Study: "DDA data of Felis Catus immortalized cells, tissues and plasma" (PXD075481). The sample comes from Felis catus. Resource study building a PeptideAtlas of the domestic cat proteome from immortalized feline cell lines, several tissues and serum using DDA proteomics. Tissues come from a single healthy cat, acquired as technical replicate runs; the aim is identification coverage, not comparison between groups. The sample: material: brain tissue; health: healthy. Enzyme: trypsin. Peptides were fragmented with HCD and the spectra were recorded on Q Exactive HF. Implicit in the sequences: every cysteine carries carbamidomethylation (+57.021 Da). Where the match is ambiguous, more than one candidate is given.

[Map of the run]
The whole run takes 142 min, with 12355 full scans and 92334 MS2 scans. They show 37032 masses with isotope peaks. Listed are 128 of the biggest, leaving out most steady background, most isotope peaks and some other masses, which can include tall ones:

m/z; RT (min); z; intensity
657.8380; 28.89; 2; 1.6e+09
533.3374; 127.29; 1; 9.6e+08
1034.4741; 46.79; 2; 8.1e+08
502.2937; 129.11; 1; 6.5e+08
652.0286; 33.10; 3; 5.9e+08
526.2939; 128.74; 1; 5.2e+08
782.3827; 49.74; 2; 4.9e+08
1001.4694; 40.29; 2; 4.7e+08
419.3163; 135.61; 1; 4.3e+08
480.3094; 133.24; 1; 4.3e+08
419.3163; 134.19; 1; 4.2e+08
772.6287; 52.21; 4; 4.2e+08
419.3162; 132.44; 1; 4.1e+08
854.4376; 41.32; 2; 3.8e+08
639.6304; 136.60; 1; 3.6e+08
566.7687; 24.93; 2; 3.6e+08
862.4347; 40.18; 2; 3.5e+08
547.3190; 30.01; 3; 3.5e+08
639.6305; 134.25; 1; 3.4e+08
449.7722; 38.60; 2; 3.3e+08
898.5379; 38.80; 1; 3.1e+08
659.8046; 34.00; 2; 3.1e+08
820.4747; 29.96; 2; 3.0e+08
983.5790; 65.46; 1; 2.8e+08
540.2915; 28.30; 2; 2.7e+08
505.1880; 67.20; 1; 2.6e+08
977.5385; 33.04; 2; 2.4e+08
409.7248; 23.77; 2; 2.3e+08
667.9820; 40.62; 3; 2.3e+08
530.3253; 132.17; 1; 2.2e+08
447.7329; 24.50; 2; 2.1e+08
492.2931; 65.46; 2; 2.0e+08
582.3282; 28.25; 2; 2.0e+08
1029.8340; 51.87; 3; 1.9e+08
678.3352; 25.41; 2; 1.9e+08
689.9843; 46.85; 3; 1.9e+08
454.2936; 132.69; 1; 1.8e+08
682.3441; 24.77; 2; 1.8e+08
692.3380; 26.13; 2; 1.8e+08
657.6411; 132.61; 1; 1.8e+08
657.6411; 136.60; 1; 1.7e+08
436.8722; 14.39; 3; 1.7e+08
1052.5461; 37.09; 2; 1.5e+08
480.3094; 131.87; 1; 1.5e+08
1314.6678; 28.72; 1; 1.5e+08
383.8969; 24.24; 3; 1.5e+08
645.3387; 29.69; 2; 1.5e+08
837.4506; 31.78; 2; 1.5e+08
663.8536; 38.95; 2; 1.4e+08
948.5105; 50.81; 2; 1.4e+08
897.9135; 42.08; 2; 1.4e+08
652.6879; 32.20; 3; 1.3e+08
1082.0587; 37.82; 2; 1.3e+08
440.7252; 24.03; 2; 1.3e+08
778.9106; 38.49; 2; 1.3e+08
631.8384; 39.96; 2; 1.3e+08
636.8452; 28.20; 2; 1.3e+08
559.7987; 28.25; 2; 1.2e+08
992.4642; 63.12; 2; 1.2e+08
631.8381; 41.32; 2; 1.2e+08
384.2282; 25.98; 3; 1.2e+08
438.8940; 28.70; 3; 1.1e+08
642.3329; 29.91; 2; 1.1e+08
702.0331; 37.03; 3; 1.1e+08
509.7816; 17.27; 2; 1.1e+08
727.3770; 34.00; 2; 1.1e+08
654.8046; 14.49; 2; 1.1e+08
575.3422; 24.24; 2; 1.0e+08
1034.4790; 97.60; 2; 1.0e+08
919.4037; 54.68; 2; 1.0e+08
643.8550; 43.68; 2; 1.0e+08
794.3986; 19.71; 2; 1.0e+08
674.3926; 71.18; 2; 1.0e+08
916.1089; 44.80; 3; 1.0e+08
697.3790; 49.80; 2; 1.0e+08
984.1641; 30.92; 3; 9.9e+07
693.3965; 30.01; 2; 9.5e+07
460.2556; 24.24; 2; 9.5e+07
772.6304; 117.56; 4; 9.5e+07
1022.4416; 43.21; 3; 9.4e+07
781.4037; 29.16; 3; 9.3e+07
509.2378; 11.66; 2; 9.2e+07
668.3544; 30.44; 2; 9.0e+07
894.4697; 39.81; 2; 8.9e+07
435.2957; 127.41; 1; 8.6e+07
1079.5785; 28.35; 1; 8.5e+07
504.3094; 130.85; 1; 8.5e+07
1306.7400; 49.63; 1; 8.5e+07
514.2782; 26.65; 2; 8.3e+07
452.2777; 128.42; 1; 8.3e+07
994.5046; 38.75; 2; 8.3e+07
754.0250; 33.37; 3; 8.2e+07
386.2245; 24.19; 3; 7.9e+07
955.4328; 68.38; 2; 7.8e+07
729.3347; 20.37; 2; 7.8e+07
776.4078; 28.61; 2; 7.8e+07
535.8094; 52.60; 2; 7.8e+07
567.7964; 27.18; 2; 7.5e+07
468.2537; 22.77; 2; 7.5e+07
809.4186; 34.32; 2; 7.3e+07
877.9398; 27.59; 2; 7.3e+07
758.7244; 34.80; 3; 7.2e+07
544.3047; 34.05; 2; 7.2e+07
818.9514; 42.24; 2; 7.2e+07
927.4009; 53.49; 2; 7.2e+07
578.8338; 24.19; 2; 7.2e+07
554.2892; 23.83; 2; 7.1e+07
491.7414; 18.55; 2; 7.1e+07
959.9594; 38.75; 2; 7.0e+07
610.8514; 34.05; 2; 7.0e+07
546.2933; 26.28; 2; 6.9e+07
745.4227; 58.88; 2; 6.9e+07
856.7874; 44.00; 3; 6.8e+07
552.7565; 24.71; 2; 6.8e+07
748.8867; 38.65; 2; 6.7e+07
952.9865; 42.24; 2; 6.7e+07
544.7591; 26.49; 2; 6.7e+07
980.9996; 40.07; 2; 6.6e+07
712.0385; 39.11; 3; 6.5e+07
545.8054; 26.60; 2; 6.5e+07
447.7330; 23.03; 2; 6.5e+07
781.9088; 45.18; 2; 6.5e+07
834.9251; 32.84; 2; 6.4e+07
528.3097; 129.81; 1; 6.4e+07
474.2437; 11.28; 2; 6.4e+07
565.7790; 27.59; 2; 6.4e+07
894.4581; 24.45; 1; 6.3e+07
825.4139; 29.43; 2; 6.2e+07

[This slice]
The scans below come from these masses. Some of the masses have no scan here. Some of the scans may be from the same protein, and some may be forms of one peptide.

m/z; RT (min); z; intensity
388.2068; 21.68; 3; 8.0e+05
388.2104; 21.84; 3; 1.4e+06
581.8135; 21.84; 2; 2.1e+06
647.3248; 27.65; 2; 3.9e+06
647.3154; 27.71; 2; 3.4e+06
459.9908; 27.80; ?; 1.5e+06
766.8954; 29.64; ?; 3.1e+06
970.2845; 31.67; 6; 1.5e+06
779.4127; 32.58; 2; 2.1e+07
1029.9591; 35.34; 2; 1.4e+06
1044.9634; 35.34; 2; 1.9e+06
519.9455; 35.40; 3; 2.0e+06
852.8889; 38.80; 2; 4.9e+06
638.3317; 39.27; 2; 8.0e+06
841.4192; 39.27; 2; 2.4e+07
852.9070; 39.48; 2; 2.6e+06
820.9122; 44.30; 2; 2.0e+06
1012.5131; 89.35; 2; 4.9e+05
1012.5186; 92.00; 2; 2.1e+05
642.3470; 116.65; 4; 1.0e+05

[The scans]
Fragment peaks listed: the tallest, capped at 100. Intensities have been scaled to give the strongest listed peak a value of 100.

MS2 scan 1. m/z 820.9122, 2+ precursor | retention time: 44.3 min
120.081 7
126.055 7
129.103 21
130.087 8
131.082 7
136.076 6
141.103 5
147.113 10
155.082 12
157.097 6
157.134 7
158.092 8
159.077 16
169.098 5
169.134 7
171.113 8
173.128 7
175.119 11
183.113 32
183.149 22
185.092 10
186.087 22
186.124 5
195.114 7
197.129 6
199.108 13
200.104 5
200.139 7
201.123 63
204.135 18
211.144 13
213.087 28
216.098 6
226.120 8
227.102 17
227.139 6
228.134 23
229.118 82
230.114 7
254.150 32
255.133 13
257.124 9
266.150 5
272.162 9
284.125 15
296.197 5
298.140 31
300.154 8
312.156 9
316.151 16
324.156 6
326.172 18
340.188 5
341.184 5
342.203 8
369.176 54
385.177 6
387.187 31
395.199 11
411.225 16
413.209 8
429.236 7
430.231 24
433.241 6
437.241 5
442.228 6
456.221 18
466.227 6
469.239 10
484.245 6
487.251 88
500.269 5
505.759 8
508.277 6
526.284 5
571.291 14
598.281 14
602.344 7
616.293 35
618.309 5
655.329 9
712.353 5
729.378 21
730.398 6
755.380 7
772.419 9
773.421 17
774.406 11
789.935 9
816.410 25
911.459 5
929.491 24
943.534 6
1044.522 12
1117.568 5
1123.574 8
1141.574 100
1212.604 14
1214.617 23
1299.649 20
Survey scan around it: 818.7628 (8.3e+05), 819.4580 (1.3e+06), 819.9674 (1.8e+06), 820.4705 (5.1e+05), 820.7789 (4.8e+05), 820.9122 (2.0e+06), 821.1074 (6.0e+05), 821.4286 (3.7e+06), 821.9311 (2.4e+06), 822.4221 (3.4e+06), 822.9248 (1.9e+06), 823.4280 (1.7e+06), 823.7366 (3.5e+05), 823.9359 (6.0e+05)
Proposed peptides:
- IDISAPDLSLEGPEGK (prob. 0.99)
Source protein: AHNAK nucleoprotein (AHNAK, A0ABI8ARF9)
Assignments: 129.103 is y1-H2O; 130.087 is y1-NH3; 131.082 is internal SA-CO; 141.103 is internal AP-CO; 147.113 is y1; 155.082 is internal GP; 159.077 is internal SA; 169.098 is internal AP; 185.092 is internal PD-CO; 186.124 is y2-H2O; 199.108 is internal PE-CO; 201.123 is a2; 204.135 is y2; 213.087 is internal PD; 227.102 is internal PE; 229.118 is b2; 254.150 is internal ISA-H2O; 272.162 is internal ISA; 284.125 is internal APD; 300.154 is internal LEG; 316.151 is y3-NH3; 326.172 is internal PDL; 342.203 is b3; 387.187 is internal DISA; 411.225 is b4-H2O; 429.236 is b4; 430.231 is y4; 469.239 is y5-H2O; 487.251 is y5; 500.269 is b5; 526.284 is internal PDLSL; 571.291 is y11^2+; 598.281 is y6-H2O; 616.293 is y6; 655.329 is internal PDLSLE; 712.353 is b7; 729.378 is y7; 755.380 is y15-H2O^2+; 816.410 is y8; 929.491 is y9; 1044.522 is y10; 1123.574 is y11-H2O; 1141.574 is y11; 1212.604 is y12; 1299.649 is y13

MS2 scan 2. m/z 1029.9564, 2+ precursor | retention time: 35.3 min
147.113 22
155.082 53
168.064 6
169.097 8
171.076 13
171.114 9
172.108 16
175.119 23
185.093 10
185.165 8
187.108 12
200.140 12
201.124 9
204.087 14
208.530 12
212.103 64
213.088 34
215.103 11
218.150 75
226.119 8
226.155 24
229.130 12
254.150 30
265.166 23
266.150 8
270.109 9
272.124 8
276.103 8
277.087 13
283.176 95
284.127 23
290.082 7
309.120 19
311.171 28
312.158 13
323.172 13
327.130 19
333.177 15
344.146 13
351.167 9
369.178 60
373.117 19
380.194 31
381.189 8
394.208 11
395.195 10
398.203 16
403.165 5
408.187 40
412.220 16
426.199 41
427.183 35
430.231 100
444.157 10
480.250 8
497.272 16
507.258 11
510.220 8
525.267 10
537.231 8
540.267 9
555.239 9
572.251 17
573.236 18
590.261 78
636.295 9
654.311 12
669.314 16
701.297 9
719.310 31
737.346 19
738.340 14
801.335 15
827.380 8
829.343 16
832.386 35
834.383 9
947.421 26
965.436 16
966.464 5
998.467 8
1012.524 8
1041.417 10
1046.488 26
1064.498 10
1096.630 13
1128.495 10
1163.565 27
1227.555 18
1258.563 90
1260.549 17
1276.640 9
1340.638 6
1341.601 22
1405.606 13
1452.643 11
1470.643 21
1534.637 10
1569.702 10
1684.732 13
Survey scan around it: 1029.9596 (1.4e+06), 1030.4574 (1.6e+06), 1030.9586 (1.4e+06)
Proposed peptides:
- GPGVDVEM(ox)PDVDLECPDAK (prob. 0.99)
Source protein: AHNAK nucleoprotein (AHNAK, A0ABI8ARF9)
Assignments: 147.113 is y1; 155.082 is b2; 185.093 is internal PD-CO; 187.108 is internal VD-CO; 200.140 is y2-H2O; 201.124 is y2-NH3; 212.103 is b3; 213.088 is internal PD; 215.103 is internal VD; 218.150 is y2; 254.150 is internal PGV; 272.124 is internal GVD; 277.087 is internal EM(ox); 283.176 is a4; 284.127 is internal PDA; 290.082 is internal EC; 311.171 is b4; 312.158 is internal PDV; 333.177 is y3; 344.146 is internal DVE; 369.178 is internal PGVD; 373.117 is internal CPD; 398.203 is a5; 403.165 is internal LEC; 408.187 is b5-H2O; 412.220 is y4-H2O; 426.199 is b5; 427.183 is internal PDVD; 430.231 is y4; 444.157 is internal CPDA; 497.272 is a6; 507.258 is b6-H2O; 525.267 is b6; 540.267 is internal PDVDL; 572.251 is y5-H2O; 573.236 is y5-NH3; 590.261 is y5; 636.295 is b7-H2O; 654.311 is b7; 669.314 is internal PDVDLE; 701.297 is y6-H2O; 719.310 is y6; 737.346 is b8-CH4SO; 832.386 is y7; 947.421 is y8; 1046.488 is y9; 1258.563 is y11; 1341.601 is y12-CH4SO; 1405.606 is y12; 1470.643 is y13-CH4SO; 1534.637 is y13; 1569.702 is y14-CH4SO; 1684.732 is y15-CH4SO

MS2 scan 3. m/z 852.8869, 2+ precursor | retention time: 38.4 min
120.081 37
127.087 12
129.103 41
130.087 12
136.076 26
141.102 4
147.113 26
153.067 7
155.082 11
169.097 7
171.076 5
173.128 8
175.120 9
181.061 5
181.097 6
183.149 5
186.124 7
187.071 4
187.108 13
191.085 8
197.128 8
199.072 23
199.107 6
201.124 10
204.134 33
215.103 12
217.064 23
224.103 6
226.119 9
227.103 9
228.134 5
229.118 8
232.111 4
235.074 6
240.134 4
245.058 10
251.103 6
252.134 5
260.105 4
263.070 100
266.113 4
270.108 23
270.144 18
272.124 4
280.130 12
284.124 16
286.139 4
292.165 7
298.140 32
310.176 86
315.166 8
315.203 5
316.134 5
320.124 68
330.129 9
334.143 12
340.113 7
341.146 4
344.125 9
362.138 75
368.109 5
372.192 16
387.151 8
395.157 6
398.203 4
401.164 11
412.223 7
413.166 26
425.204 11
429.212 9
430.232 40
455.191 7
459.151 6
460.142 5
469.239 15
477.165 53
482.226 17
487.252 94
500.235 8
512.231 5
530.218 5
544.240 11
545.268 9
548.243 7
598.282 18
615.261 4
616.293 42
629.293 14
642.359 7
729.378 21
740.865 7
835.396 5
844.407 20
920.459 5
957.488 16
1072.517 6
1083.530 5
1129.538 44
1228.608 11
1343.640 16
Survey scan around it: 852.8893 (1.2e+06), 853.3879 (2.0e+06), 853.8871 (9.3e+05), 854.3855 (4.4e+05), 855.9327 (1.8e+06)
Proposed peptides:
- M(ox)DVDVGDIDIEGPEGK (prob. 0.99)
Source protein: AHNAK nucleoprotein (AHNAK, A0ABI8ARF9)
Assignments: 127.087 is internal GP-CO; 129.103 is y1-H2O; 130.087 is y1-NH3; 147.113 is y1; 155.082 is internal GP; 186.124 is y2-H2O; 187.071 is internal EG; 187.108 is y2-NH3; 199.072 is b2-CH4SO; 199.107 is internal PE-CO; 201.124 is internal DI-CO; 204.134 is y2; 215.103 is internal DV; 227.103 is internal PE; 229.118 is internal DI; 235.074 is a2; 245.058 is b2-H2O; 263.070 is b2; 266.113 is internal EGP-H2O; 272.124 is internal DVG; 284.124 is internal EGP; 286.139 is internal GDI; 298.140 is b3-CH4SO; 315.166 is y3-H2O; 330.129 is internal DVD; 334.143 is a3; 341.146 is internal GPEG; 344.125 is b3-H2O; 362.138 is b3; 387.151 is internal DVGD; 412.223 is y4-H2O; 413.166 is b4-CH4SO; 430.232 is y4; 459.151 is b4-H2O; 469.239 is y5-H2O; 477.165 is b4; 487.252 is y5; 598.282 is y6-H2O; 616.293 is y6; 729.378 is y7; 844.407 is y8; 957.488 is y9; 1072.517 is y10; 1129.538 is y11; 1228.608 is y12; 1343.640 is y13

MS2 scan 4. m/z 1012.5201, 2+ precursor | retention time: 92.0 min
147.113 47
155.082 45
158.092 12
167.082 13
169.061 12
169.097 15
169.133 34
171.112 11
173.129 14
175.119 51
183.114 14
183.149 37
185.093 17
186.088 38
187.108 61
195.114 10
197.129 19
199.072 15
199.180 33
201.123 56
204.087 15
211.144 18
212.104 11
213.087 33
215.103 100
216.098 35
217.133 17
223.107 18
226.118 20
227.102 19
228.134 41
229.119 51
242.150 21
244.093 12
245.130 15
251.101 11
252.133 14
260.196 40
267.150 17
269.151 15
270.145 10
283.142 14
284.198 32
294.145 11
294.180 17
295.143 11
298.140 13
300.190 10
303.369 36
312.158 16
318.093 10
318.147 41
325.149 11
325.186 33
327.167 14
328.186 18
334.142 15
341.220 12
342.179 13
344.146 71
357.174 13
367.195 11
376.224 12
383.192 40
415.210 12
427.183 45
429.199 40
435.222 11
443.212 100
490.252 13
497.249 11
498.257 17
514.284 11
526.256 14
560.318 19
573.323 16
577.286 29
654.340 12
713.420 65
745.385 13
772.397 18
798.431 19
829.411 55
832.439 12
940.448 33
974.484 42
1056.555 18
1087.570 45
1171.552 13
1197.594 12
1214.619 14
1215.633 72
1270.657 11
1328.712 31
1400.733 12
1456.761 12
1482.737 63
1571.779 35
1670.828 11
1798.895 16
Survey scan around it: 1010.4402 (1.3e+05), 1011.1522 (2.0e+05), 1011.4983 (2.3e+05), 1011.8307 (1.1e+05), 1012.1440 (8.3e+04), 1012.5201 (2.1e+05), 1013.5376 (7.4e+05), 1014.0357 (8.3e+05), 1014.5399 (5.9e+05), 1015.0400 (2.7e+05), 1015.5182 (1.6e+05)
Proposed peptides:
- VDIDVPDVDVQGPDWNLK (prob. 0.99)
Source protein: AHNAK nucleoprotein (AHNAK, A0ABI8ARF9)
Assignments: 147.113 is y1; 187.108 is a2; 215.103 is b2; 260.196 is y2; 283.142 is internal QGP; 300.190 is a3; 312.158 is internal DVP; 328.186 is b3; 344.146 is internal DID; 427.183 is internal DVPD; 429.199 is internal DVDV; 443.212 is b4; 560.318 is y4; 577.286 is y10-H2O^2+; 772.397 is y6; 829.411 is y7; 940.448 is y8-NH3; 1056.555 is y9; 1171.552 is y10; 1270.657 is y11; 1482.737 is y13

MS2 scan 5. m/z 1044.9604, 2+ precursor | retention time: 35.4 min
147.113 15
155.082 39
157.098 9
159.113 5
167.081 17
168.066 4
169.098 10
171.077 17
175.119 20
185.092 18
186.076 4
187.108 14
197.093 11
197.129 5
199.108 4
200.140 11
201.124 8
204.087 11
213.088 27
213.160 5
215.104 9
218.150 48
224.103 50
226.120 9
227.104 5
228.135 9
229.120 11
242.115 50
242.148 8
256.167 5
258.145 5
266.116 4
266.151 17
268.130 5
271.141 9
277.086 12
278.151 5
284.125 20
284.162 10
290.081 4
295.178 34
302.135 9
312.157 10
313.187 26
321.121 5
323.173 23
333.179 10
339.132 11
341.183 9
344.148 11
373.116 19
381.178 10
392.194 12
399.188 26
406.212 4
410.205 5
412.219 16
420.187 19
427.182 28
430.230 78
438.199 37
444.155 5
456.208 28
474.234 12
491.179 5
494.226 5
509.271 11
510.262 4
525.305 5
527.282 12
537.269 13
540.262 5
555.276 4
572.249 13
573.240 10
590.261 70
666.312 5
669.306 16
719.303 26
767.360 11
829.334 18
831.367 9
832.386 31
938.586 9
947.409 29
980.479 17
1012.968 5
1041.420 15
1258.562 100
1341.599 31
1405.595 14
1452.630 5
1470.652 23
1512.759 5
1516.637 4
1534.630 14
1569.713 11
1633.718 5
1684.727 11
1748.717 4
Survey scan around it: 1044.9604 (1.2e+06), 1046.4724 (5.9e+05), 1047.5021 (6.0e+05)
Proposed peptides:
- GPSVDVEM(ox)PDVDLECPDAK (prob. 0.99)
Source protein: AHNAK nucleoprotein (AHNAK, A0ABI8ARF9)
Assignments: 147.113 is y1; 155.082 is b2; 157.098 is internal PS-CO; 159.113 is internal SV-CO; 167.081 is internal PS-H2O; 169.098 is internal SV-H2O; 185.092 is internal PS; 187.108 is internal SV; 200.140 is y2-H2O; 201.124 is y2-NH3; 213.088 is internal PD; 215.104 is internal VD; 218.150 is y2; 224.103 is b3-H2O; 229.120 is internal VE; 242.115 is b3; 266.151 is internal PSV-H2O; 277.086 is internal EM(ox); 284.125 is internal PDA; 284.162 is internal PSV; 290.081 is internal EC; 302.135 is internal SVD; 312.157 is internal PDV; 313.187 is a4; 323.173 is b4-H2O; 333.179 is y3; 341.183 is b4; 344.148 is internal DVE; 373.116 is internal CPD; 399.188 is internal PSVD; 412.219 is y4-H2O; 427.182 is internal PDVD; 430.230 is y4; 438.199 is b5-H2O; 444.155 is internal CPDA; 456.208 is b5; 491.179 is internal DVEM(ox); 527.282 is a6; 537.269 is b6-H2O; 555.276 is b6; 572.249 is y5-H2O; 573.240 is y5-NH3; 590.261 is y5; 666.312 is b7-H2O; 669.306 is internal PDVDLE; 719.303 is y6; 767.360 is b8-CH4SO; 831.367 is b8; 832.386 is y7; 947.409 is y8; 1258.562 is y11; 1341.599 is y12-CH4SO; 1405.595 is y12; 1516.637 is y13-H2O; 1534.630 is y13; 1569.713 is y14-CH4SO; 1633.718 is y14; 1748.717 is y15

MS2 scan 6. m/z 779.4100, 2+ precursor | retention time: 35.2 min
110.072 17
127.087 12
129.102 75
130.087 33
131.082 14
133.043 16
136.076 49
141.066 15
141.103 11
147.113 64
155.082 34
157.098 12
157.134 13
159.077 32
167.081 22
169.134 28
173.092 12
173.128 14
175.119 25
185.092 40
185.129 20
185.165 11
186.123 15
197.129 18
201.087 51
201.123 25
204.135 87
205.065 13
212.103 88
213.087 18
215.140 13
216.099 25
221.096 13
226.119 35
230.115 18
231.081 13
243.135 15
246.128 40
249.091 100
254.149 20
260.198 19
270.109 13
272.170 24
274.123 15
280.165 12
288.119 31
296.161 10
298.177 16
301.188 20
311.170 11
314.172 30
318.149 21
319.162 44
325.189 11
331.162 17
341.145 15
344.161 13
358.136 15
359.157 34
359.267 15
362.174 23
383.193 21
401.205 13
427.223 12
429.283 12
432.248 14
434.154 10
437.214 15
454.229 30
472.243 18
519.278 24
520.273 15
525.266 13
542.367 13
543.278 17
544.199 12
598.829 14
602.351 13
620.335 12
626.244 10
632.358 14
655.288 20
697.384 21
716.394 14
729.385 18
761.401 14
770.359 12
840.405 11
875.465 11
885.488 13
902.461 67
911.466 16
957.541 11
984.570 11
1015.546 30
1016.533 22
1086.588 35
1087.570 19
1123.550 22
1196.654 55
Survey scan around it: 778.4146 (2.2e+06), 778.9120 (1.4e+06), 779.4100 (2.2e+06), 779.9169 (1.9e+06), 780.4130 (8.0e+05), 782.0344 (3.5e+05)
Proposed peptides:
- M(ox)TLPDVDLDLKGPK (prob. 0.98)
Source protein: AHNAK nucleoprotein (AHNAK, A0ABI8ARF9)
Assignments: 129.102 is y1-H2O; 130.087 is y1-NH3; 147.113 is y1; 185.092 is b2-CH4SO; 221.096 is a2; 231.081 is b2-H2O; 249.091 is b2; 298.177 is b3-CH4SO; 301.188 is y3; 344.161 is b3-H2O; 362.174 is b3; 429.283 is y4; 542.367 is y5; 598.829 is y11^2+; 697.384 is y13-NH3^2+; 984.570 is y9; 1196.654 is y11

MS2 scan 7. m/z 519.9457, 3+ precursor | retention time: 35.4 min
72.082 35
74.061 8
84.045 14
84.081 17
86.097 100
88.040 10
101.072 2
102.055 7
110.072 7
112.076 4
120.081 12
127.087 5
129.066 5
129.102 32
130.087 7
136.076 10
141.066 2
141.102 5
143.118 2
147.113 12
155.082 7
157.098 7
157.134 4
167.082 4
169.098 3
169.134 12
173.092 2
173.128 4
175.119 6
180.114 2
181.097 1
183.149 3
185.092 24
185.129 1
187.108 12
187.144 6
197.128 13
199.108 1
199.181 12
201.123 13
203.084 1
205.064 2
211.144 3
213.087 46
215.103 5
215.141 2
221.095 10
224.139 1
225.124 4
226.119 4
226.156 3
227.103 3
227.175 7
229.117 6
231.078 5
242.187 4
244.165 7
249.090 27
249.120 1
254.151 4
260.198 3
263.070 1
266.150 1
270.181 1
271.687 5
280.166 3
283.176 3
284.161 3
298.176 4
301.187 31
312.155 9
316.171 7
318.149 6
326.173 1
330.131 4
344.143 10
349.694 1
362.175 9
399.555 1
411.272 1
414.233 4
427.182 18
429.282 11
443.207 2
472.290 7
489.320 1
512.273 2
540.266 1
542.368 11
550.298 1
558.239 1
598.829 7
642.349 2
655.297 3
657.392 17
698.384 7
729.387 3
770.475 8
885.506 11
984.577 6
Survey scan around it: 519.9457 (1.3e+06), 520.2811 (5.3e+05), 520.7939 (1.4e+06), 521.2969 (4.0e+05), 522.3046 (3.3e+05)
Same neutral mass as scan 6, at another charge and at about the same time. Shared peaks include scan 6's b2, b3, y1, y3, y4, y5, y9 and y11^2+.
Proposed peptides:
- M(ox)TLPDVDLDLKGPK (prob. 0.99)
Source protein: AHNAK nucleoprotein (AHNAK, A0ABI8ARF9)
Assignments: 72.082 is imm V; 74.061 is y1^2+; 84.081 is imm K-NH3; 86.097 is imm L/I; 88.040 is imm D; 127.087 is internal GP-CO; 129.102 is y1-H2O; 130.087 is y1-NH3; 147.113 is y1; 155.082 is internal GP; 183.149 is internal LP-CO; 185.092 is b2-CH4SO; 187.108 is internal DV-CO; 187.144 is internal TL-CO; 197.128 is internal TL-H2O; 201.123 is internal DL-CO; 211.144 is internal LP; 213.087 is internal PD; 215.103 is internal DV; 215.141 is internal TL; 221.095 is a2; 226.156 is y2-H2O; 229.117 is internal DL; 231.078 is b2-H2O; 242.187 is internal LK; 244.165 is y2; 249.090 is b2; 271.687 is y5^2+; 283.176 is y3-H2O; 284.161 is y3-NH3; 298.176 is b3-CH4SO; 301.187 is y3; 312.155 is internal PDV; 326.173 is internal LPD; 330.131 is internal DVD; 344.143 is internal DLD; 362.175 is b3; 399.555 is y11^3+; 411.272 is y4-H2O; 414.233 is internal DLKG; 427.182 is internal PDVD; 429.282 is y4; 540.266 is internal PDVDL; 542.368 is y5; 550.298 is y10^2+; 598.829 is y11^2+; 655.297 is internal PDVDLD; 657.392 is y6; 770.475 is y7; 885.506 is y8; 984.577 is y9

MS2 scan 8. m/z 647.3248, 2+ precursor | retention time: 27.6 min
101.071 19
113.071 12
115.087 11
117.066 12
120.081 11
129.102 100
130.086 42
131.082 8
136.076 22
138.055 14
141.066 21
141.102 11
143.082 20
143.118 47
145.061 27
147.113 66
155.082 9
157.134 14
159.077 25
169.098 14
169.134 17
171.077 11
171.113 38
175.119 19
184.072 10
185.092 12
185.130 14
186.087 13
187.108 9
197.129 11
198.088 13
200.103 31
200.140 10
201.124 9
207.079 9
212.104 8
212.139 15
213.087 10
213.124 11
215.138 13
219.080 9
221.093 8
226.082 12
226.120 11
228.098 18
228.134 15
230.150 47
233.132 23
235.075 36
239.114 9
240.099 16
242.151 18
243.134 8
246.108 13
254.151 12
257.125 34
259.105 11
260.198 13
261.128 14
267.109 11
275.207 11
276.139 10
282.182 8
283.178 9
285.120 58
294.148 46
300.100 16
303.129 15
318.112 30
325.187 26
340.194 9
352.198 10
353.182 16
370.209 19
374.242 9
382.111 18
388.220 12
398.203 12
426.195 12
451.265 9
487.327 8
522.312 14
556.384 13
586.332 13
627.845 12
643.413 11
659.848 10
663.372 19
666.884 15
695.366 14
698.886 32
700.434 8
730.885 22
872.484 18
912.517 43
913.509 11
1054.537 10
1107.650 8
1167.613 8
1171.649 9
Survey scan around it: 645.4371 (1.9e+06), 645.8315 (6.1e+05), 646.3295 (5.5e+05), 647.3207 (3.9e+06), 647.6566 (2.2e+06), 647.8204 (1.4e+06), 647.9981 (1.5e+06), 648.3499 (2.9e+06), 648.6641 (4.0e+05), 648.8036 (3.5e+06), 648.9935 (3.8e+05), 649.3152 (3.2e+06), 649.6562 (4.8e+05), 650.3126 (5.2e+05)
Proposed peptides:
- M(ox)SM(ox)PDVNLNLK (prob. 0.90)
Source protein: AHNAK nucleoprotein (AHNAK, A0ABI8ARF9)
Assignments: 129.102 is y1-H2O; 130.086 is y1-NH3; 147.113 is y1; 171.077 is b2-CH4SO; 207.079 is a2; 235.075 is b2; 260.198 is y2; 318.112 is b3-CH4SO; 374.242 is y3; 382.111 is b3; 487.327 is y4; 700.434 is y6; 912.517 is y8

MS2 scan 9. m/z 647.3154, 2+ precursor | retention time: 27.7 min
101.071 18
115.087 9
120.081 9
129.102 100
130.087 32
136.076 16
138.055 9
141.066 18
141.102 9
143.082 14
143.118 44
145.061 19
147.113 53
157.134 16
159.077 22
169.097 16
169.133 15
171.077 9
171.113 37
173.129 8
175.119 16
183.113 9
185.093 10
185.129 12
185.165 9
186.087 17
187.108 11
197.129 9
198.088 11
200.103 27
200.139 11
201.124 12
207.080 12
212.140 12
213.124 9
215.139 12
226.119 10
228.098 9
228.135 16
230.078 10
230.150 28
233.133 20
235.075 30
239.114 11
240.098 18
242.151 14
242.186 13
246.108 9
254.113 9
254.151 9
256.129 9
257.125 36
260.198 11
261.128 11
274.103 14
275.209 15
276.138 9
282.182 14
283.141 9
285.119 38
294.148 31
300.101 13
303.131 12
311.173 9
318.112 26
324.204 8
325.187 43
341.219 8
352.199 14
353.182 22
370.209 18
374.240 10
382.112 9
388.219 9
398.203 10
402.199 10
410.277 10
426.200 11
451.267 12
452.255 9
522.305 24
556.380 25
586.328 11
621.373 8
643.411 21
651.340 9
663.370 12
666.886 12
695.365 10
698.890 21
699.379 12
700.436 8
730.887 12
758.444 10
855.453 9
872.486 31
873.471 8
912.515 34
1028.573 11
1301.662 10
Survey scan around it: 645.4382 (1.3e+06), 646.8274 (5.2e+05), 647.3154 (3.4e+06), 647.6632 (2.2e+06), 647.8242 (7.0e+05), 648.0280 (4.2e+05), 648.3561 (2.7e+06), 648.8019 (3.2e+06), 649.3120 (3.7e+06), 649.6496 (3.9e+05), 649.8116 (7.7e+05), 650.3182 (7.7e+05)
Same precursor as scan 8 and at about the same time. Recurring here: that scan's b2, b3, y1, y2, y3, y6 and y8.
Proposed peptides:
- M(ox)SM(ox)PDVNLNLK (prob. 0.90)
Source protein: AHNAK nucleoprotein (AHNAK, A0ABI8ARF9)
Assignments: 129.102 is y1-H2O; 130.087 is y1-NH3; 147.113 is y1; 171.077 is b2-CH4SO; 207.080 is a2; 235.075 is b2; 242.186 is y2-H2O; 260.198 is y2; 318.112 is b3-CH4SO; 374.240 is y3; 382.112 is b3; 700.436 is y6; 912.515 is y8

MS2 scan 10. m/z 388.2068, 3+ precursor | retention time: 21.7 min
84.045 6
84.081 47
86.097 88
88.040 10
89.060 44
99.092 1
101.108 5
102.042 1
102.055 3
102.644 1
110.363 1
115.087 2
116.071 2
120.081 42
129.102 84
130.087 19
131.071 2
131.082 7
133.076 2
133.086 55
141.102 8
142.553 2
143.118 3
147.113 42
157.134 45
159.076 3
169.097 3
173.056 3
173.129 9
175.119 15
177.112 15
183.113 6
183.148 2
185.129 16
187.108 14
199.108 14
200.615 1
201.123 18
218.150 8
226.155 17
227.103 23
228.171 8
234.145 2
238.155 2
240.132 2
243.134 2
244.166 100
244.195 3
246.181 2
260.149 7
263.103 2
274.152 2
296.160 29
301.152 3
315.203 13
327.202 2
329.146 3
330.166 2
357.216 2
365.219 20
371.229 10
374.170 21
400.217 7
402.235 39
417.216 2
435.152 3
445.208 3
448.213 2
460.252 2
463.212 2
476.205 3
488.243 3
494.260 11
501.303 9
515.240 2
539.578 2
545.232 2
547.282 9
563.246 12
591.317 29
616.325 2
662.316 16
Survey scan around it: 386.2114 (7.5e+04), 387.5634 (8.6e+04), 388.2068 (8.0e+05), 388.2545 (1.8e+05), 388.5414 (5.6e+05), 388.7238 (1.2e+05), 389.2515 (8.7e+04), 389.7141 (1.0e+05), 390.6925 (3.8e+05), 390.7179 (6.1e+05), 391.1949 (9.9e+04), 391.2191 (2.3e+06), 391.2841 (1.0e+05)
Proposed peptides:
- VKGDFDVSAPK (prob. 0.99)
Source protein: AHNAK nucleoprotein (AHNAK, A0ABI8ARF9)
Assignments: 84.081 is imm K-NH3; 88.040 is imm D; 101.108 is imm K; 120.081 is imm F; 129.102 is y1-H2O; 130.087 is y1-NH3; 147.113 is y1; 200.615 is b4^2+; 226.155 is y2-H2O; 228.171 is b2; 244.166 is y2; 274.152 is b5^2+; 301.152 is internal KGD; 315.203 is y3; 400.217 is b4; 402.235 is y4; 435.152 is internal GDFD; 501.303 is y5; 547.282 is b5; 616.325 is y6; 662.316 is b6

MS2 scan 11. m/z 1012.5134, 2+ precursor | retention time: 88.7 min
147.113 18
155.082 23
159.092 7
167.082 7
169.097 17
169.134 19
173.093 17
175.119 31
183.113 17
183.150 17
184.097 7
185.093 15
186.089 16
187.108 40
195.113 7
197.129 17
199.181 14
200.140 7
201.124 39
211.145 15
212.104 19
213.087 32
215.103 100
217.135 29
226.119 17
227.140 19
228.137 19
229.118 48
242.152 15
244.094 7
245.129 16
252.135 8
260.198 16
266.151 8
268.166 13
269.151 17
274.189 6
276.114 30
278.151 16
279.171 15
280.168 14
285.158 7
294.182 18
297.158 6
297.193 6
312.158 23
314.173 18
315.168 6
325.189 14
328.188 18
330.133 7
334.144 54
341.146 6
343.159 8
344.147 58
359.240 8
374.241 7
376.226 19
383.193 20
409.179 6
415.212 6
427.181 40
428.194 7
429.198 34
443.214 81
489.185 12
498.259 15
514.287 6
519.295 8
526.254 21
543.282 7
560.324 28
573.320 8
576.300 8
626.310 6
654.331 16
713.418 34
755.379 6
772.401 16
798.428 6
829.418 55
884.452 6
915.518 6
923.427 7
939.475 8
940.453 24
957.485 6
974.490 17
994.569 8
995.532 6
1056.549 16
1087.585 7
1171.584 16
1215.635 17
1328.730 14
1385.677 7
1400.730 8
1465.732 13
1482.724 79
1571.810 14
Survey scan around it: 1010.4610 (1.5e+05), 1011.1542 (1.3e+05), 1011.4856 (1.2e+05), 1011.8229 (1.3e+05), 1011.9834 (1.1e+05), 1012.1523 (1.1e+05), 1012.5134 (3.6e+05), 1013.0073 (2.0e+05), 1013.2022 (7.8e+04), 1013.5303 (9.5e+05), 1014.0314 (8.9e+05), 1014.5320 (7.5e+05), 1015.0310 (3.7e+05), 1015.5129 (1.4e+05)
Same precursor as scan 4, but 3 min earlier. Shared peaks include scan 4's b4, y1, y2, y4, y6, y7, y9 and y13.
Proposed peptides:
- VDIDVPDVDVQGPDWNLK (prob. 0.99)
Source protein: AHNAK nucleoprotein (AHNAK, A0ABI8ARF9)
Assignments: 147.113 is y1; 159.092 is imm W; 187.108 is a2; 215.103 is b2; 260.198 is y2; 285.158 is internal VQG; 312.158 is internal DVP; 314.173 is internal VDV; 328.188 is b3; 330.133 is internal DVD; 344.147 is internal DID; 374.241 is y3; 427.181 is internal DVPD; 429.198 is internal DVDV; 443.214 is b4; 526.254 is internal PDVDV; 560.324 is y4; 755.379 is y6-NH3; 772.401 is y6; 829.418 is y7; 939.475 is y8-H2O; 940.453 is y8-NH3; 957.485 is y8; 1056.549 is y9; 1171.584 is y10; 1385.677 is y12; 1482.724 is y13

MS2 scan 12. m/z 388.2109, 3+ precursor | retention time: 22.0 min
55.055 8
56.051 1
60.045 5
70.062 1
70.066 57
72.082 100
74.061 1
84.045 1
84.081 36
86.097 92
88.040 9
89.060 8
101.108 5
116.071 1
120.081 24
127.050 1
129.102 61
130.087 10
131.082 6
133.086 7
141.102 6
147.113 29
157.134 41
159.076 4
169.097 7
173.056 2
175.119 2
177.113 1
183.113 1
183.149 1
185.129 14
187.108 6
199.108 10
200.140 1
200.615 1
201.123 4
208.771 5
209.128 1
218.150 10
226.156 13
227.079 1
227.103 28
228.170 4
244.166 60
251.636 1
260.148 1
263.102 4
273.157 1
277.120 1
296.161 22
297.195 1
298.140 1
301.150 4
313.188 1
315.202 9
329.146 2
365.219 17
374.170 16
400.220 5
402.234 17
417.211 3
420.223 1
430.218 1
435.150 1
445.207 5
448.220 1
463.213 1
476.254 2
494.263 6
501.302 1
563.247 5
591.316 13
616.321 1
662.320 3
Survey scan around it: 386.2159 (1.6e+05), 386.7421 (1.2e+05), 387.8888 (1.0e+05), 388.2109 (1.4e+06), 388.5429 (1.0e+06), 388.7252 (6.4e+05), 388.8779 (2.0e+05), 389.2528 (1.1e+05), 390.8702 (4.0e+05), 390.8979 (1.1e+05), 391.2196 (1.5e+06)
Same precursor as scan 10 and at about the same time. Recurring here: that scan's b4^2+, b6, y1, y2, y3, y4, y5 and y6.
Proposed peptides:
- VKGDFDVSAPK (prob. 0.99)
Source protein: AHNAK nucleoprotein (AHNAK, A0ABI8ARF9)
Assignments: 60.045 is imm S; 70.066 is imm P; 72.082 is imm V; 74.061 is y1^2+; 84.081 is imm K-NH3; 88.040 is imm D; 101.108 is imm K; 120.081 is imm F; 129.102 is y1-H2O; 130.087 is y1-NH3; 147.113 is y1; 200.615 is b4^2+; 226.156 is y2-H2O; 228.170 is b2; 244.166 is y2; 301.150 is internal KGD; 315.202 is y3; 400.220 is b4; 402.234 is y4; 435.150 is internal GDFD; 448.220 is internal KGDF; 501.302 is y5; 616.321 is y6; 662.320 is b6

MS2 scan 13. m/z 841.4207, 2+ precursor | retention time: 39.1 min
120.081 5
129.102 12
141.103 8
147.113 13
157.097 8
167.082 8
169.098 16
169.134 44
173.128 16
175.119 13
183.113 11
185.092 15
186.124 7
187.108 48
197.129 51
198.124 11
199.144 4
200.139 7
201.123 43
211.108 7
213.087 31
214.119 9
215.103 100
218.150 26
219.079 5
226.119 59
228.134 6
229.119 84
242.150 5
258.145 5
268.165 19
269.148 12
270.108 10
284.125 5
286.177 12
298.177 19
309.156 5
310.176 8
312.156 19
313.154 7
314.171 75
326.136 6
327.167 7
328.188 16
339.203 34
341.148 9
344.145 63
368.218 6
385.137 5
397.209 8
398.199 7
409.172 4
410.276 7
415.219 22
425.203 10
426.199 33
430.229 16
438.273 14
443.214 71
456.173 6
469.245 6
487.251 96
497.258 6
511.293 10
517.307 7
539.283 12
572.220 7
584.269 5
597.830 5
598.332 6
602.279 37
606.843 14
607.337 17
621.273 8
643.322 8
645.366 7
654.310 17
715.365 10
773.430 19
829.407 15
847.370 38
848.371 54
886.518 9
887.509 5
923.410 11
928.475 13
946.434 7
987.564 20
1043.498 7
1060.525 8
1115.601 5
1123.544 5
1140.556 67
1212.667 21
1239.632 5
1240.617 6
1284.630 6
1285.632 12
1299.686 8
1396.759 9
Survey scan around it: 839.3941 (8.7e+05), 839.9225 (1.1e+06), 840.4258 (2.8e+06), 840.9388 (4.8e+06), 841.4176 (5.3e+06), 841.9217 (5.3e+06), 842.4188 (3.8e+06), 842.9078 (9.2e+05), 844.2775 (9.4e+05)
Proposed peptides:
- VDVEVPDVNIDGPDAK (prob. 0.99)
Source protein: AHNAK nucleoprotein (AHNAK, A0ABI8ARF9)
Assignments: 129.102 is y1-H2O; 147.113 is y1; 187.108 is a2; 200.139 is y2-H2O; 201.123 is y2-NH3; 215.103 is b2; 218.150 is y2; 270.108 is internal DGP; 284.125 is internal PDA; 286.177 is a3; 310.176 is internal VEV-H2O; 312.156 is internal VPD; 314.171 is b3; 326.136 is internal DVE-H2O; 328.188 is internal VEV; 341.148 is internal GPDA; 344.145 is internal DVE; 385.137 is internal DGPD; 415.219 is a4; 425.203 is b4-H2O; 426.199 is internal PDVN; 430.229 is y4; 443.214 is b4; 469.245 is y5-H2O; 487.251 is y5; 539.283 is internal PDVNI; 584.269 is y6-H2O; 602.279 is y6; 654.310 is internal PDVNID; 715.365 is y7; 829.407 is y8; 928.475 is y9; 1043.498 is y10; 1140.556 is y11; 1239.632 is y12
Apparently also in the isolation window: SLPVPQLVPETEDEK, charge 2, m/z 840.93; its peaks: 298.177 is b3; 621.273 is y5; 847.370 is y7; 946.434 is y8; 1284.630 is y11

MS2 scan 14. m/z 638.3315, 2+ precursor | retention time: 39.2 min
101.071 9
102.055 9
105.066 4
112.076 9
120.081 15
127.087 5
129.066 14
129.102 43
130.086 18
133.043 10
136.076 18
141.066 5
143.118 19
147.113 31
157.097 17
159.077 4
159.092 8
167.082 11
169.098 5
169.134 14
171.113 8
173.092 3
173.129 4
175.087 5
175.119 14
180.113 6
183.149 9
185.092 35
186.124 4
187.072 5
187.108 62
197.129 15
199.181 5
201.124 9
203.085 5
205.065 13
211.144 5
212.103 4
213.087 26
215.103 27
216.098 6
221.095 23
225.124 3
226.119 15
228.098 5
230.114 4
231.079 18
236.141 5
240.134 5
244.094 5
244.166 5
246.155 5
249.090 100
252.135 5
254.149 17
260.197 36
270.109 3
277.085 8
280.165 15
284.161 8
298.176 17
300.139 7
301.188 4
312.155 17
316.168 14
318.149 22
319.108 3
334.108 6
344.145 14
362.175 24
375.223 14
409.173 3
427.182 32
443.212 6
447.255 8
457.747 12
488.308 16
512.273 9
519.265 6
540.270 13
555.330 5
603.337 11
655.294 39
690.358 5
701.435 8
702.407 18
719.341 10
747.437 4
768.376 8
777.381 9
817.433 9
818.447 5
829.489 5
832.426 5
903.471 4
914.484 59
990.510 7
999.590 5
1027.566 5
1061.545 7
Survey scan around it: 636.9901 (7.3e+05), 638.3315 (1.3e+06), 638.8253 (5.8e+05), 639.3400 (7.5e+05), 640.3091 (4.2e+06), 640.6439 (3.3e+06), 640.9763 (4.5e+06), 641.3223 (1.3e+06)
Relative to scan 6, this peptide measures about 282.16 Da lighter. Shared peaks include that scan's b2, b3 and y1. Moved by the same mass, divided by the ion's charge: scan 6's y9 to 702.407 (y6 here), y11 to 914.484 (y8 here), y11^2+ to 457.747 (y8^2+ here).
Proposed peptides:
- M(ox)TLPDVDLDLK (prob. 0.99)
Source protein: AHNAK nucleoprotein (AHNAK, A0ABI8ARF9)
Assignments: 129.102 is y1-H2O; 130.086 is y1-NH3; 147.113 is y1; 185.092 is b2-CH4SO; 221.095 is a2; 231.079 is b2-H2O; 249.090 is b2; 260.197 is y2; 298.176 is b3-CH4SO; 312.155 is internal PDV; 344.145 is internal DLD; 362.175 is b3; 375.223 is y3; 427.182 is internal PDVD; 443.212 is internal DVDL; 457.747 is y8^2+; 488.308 is y4; 540.270 is internal PDVDL; 603.337 is y5; 655.294 is internal PDVDLD; 702.407 is y6; 817.433 is y7; 914.484 is y8; 1027.566 is y9

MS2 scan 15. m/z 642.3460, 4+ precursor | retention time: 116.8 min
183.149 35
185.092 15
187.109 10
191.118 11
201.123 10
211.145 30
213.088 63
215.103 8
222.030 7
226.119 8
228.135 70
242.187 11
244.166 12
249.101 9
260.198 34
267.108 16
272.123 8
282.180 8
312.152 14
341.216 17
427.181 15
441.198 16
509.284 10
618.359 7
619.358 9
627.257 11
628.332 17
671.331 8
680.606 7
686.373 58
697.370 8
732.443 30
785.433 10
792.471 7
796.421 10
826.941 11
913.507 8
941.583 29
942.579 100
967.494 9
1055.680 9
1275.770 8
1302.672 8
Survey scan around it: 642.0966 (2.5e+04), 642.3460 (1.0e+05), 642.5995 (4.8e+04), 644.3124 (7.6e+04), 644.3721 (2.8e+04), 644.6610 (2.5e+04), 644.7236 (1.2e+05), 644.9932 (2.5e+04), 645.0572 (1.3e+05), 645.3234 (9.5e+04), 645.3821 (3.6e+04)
Proposed peptides:
- LKGDVDVSVPDVEGEIKVPDVDIK as its M+1 isotope (prob. 0.90)
Source protein: AHNAK nucleoprotein (AHNAK, A0ABI8ARF9)
Assignments: 242.187 is b2; 260.198 is y2; 272.123 is internal GDV; 282.180 is b3-NH3; 427.181 is internal PDVD; 441.198 is internal PDVE; 628.332 is b6; 686.373 is y6; 796.421 is b8-H2O; 826.941 is y15^2+; 913.507 is b9

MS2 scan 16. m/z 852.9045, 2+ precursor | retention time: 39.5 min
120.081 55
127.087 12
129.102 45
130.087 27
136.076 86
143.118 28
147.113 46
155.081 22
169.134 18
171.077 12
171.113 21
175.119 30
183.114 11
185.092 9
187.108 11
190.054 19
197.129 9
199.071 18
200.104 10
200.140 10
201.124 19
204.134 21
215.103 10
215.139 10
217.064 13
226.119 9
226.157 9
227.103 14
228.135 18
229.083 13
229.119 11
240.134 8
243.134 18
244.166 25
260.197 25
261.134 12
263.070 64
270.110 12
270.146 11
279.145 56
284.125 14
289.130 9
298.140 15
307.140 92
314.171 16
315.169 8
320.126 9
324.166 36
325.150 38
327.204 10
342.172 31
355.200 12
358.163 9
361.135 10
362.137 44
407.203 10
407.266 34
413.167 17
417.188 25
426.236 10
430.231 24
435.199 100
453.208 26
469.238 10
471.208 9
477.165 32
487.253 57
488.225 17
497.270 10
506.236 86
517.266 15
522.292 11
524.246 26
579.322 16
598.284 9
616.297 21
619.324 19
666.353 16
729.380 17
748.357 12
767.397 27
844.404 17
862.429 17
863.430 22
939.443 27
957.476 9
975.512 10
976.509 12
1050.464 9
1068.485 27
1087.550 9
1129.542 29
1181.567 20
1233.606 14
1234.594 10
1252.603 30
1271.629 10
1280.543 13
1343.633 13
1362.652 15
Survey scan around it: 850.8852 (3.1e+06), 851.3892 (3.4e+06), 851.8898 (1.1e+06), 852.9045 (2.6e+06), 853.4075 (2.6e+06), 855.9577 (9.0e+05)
The same precursor as scan 3. Shared peaks include that scan's y4, y5, y6, y7, y8, y9, y11 and y13.
Proposed peptides:
- M(ox)DVDVGDIDIEGPEGK (prob. 0.90)
Source protein: AHNAK nucleoprotein (AHNAK, A0ABI8ARF9)
Assignments: 129.102 is y1-H2O; 130.087 is y1-NH3; 147.113 is y1; 187.108 is y2-NH3; 199.071 is b2-CH4SO; 204.134 is y2; 263.070 is b2; 284.125 is internal EGP; 298.140 is b3-CH4SO; 314.171 is internal VDV; 315.169 is y3-H2O; 358.163 is internal DIE; 362.137 is b3; 413.167 is b4-CH4SO; 430.231 is y4; 469.238 is y5-H2O; 477.165 is b4; 487.253 is y5; 598.284 is y6-H2O; 616.297 is y6; 729.380 is y7; 844.404 is y8; 957.476 is y9; 1129.542 is y11; 1343.633 is y13

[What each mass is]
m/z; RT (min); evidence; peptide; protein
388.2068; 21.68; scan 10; VKGDFDVSAPK; AHNAK
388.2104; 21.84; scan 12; VKGDFDVSAPK; AHNAK
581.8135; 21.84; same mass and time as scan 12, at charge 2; VKGDFDVSAPK; AHNAK
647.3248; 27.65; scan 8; M(ox)SM(ox)PDVNLNLK; AHNAK
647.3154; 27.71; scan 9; M(ox)SM(ox)PDVNLNLK; AHNAK
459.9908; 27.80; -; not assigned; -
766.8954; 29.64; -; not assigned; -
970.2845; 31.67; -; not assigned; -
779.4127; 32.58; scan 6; M(ox)TLPDVDLDLKGPK; AHNAK
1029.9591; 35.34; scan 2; GPGVDVEM(ox)PDVDLECPDAK; AHNAK
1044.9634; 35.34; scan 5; GPSVDVEM(ox)PDVDLECPDAK; AHNAK
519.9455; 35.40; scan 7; M(ox)TLPDVDLDLKGPK; AHNAK
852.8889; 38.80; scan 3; M(ox)DVDVGDIDIEGPEGK; AHNAK
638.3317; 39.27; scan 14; M(ox)TLPDVDLDLK; AHNAK
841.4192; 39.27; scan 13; VDVEVPDVNIDGPDAK; AHNAK
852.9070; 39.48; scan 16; M(ox)DVDVGDIDIEGPEGK; AHNAK
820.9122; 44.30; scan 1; IDISAPDLSLEGPEGK; AHNAK
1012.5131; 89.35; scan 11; VDIDVPDVDVQGPDWNLK; AHNAK
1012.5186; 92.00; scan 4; VDIDVPDVDVQGPDWNLK; AHNAK
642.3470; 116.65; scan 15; LKGDVDVSVPDVEGEIKVPDVDIK as its M+1 isotope; AHNAK

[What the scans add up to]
- Scans 1, 2, 3, 4, 5, 6, 7, 8, 9, 10, 11, 12, 13, 14, 15 and 16: 11 peptides of AHNAK nucleoprotein (AHNAK, A0ABI8ARF9). These scans cover residues 955-970, 988-1001, 1157-1174, 1244-1254, 1258-1281, 1339-1354, 1541-1556, 1740-1758, 1935-1953 and 2113-2123 of its 5784 residues.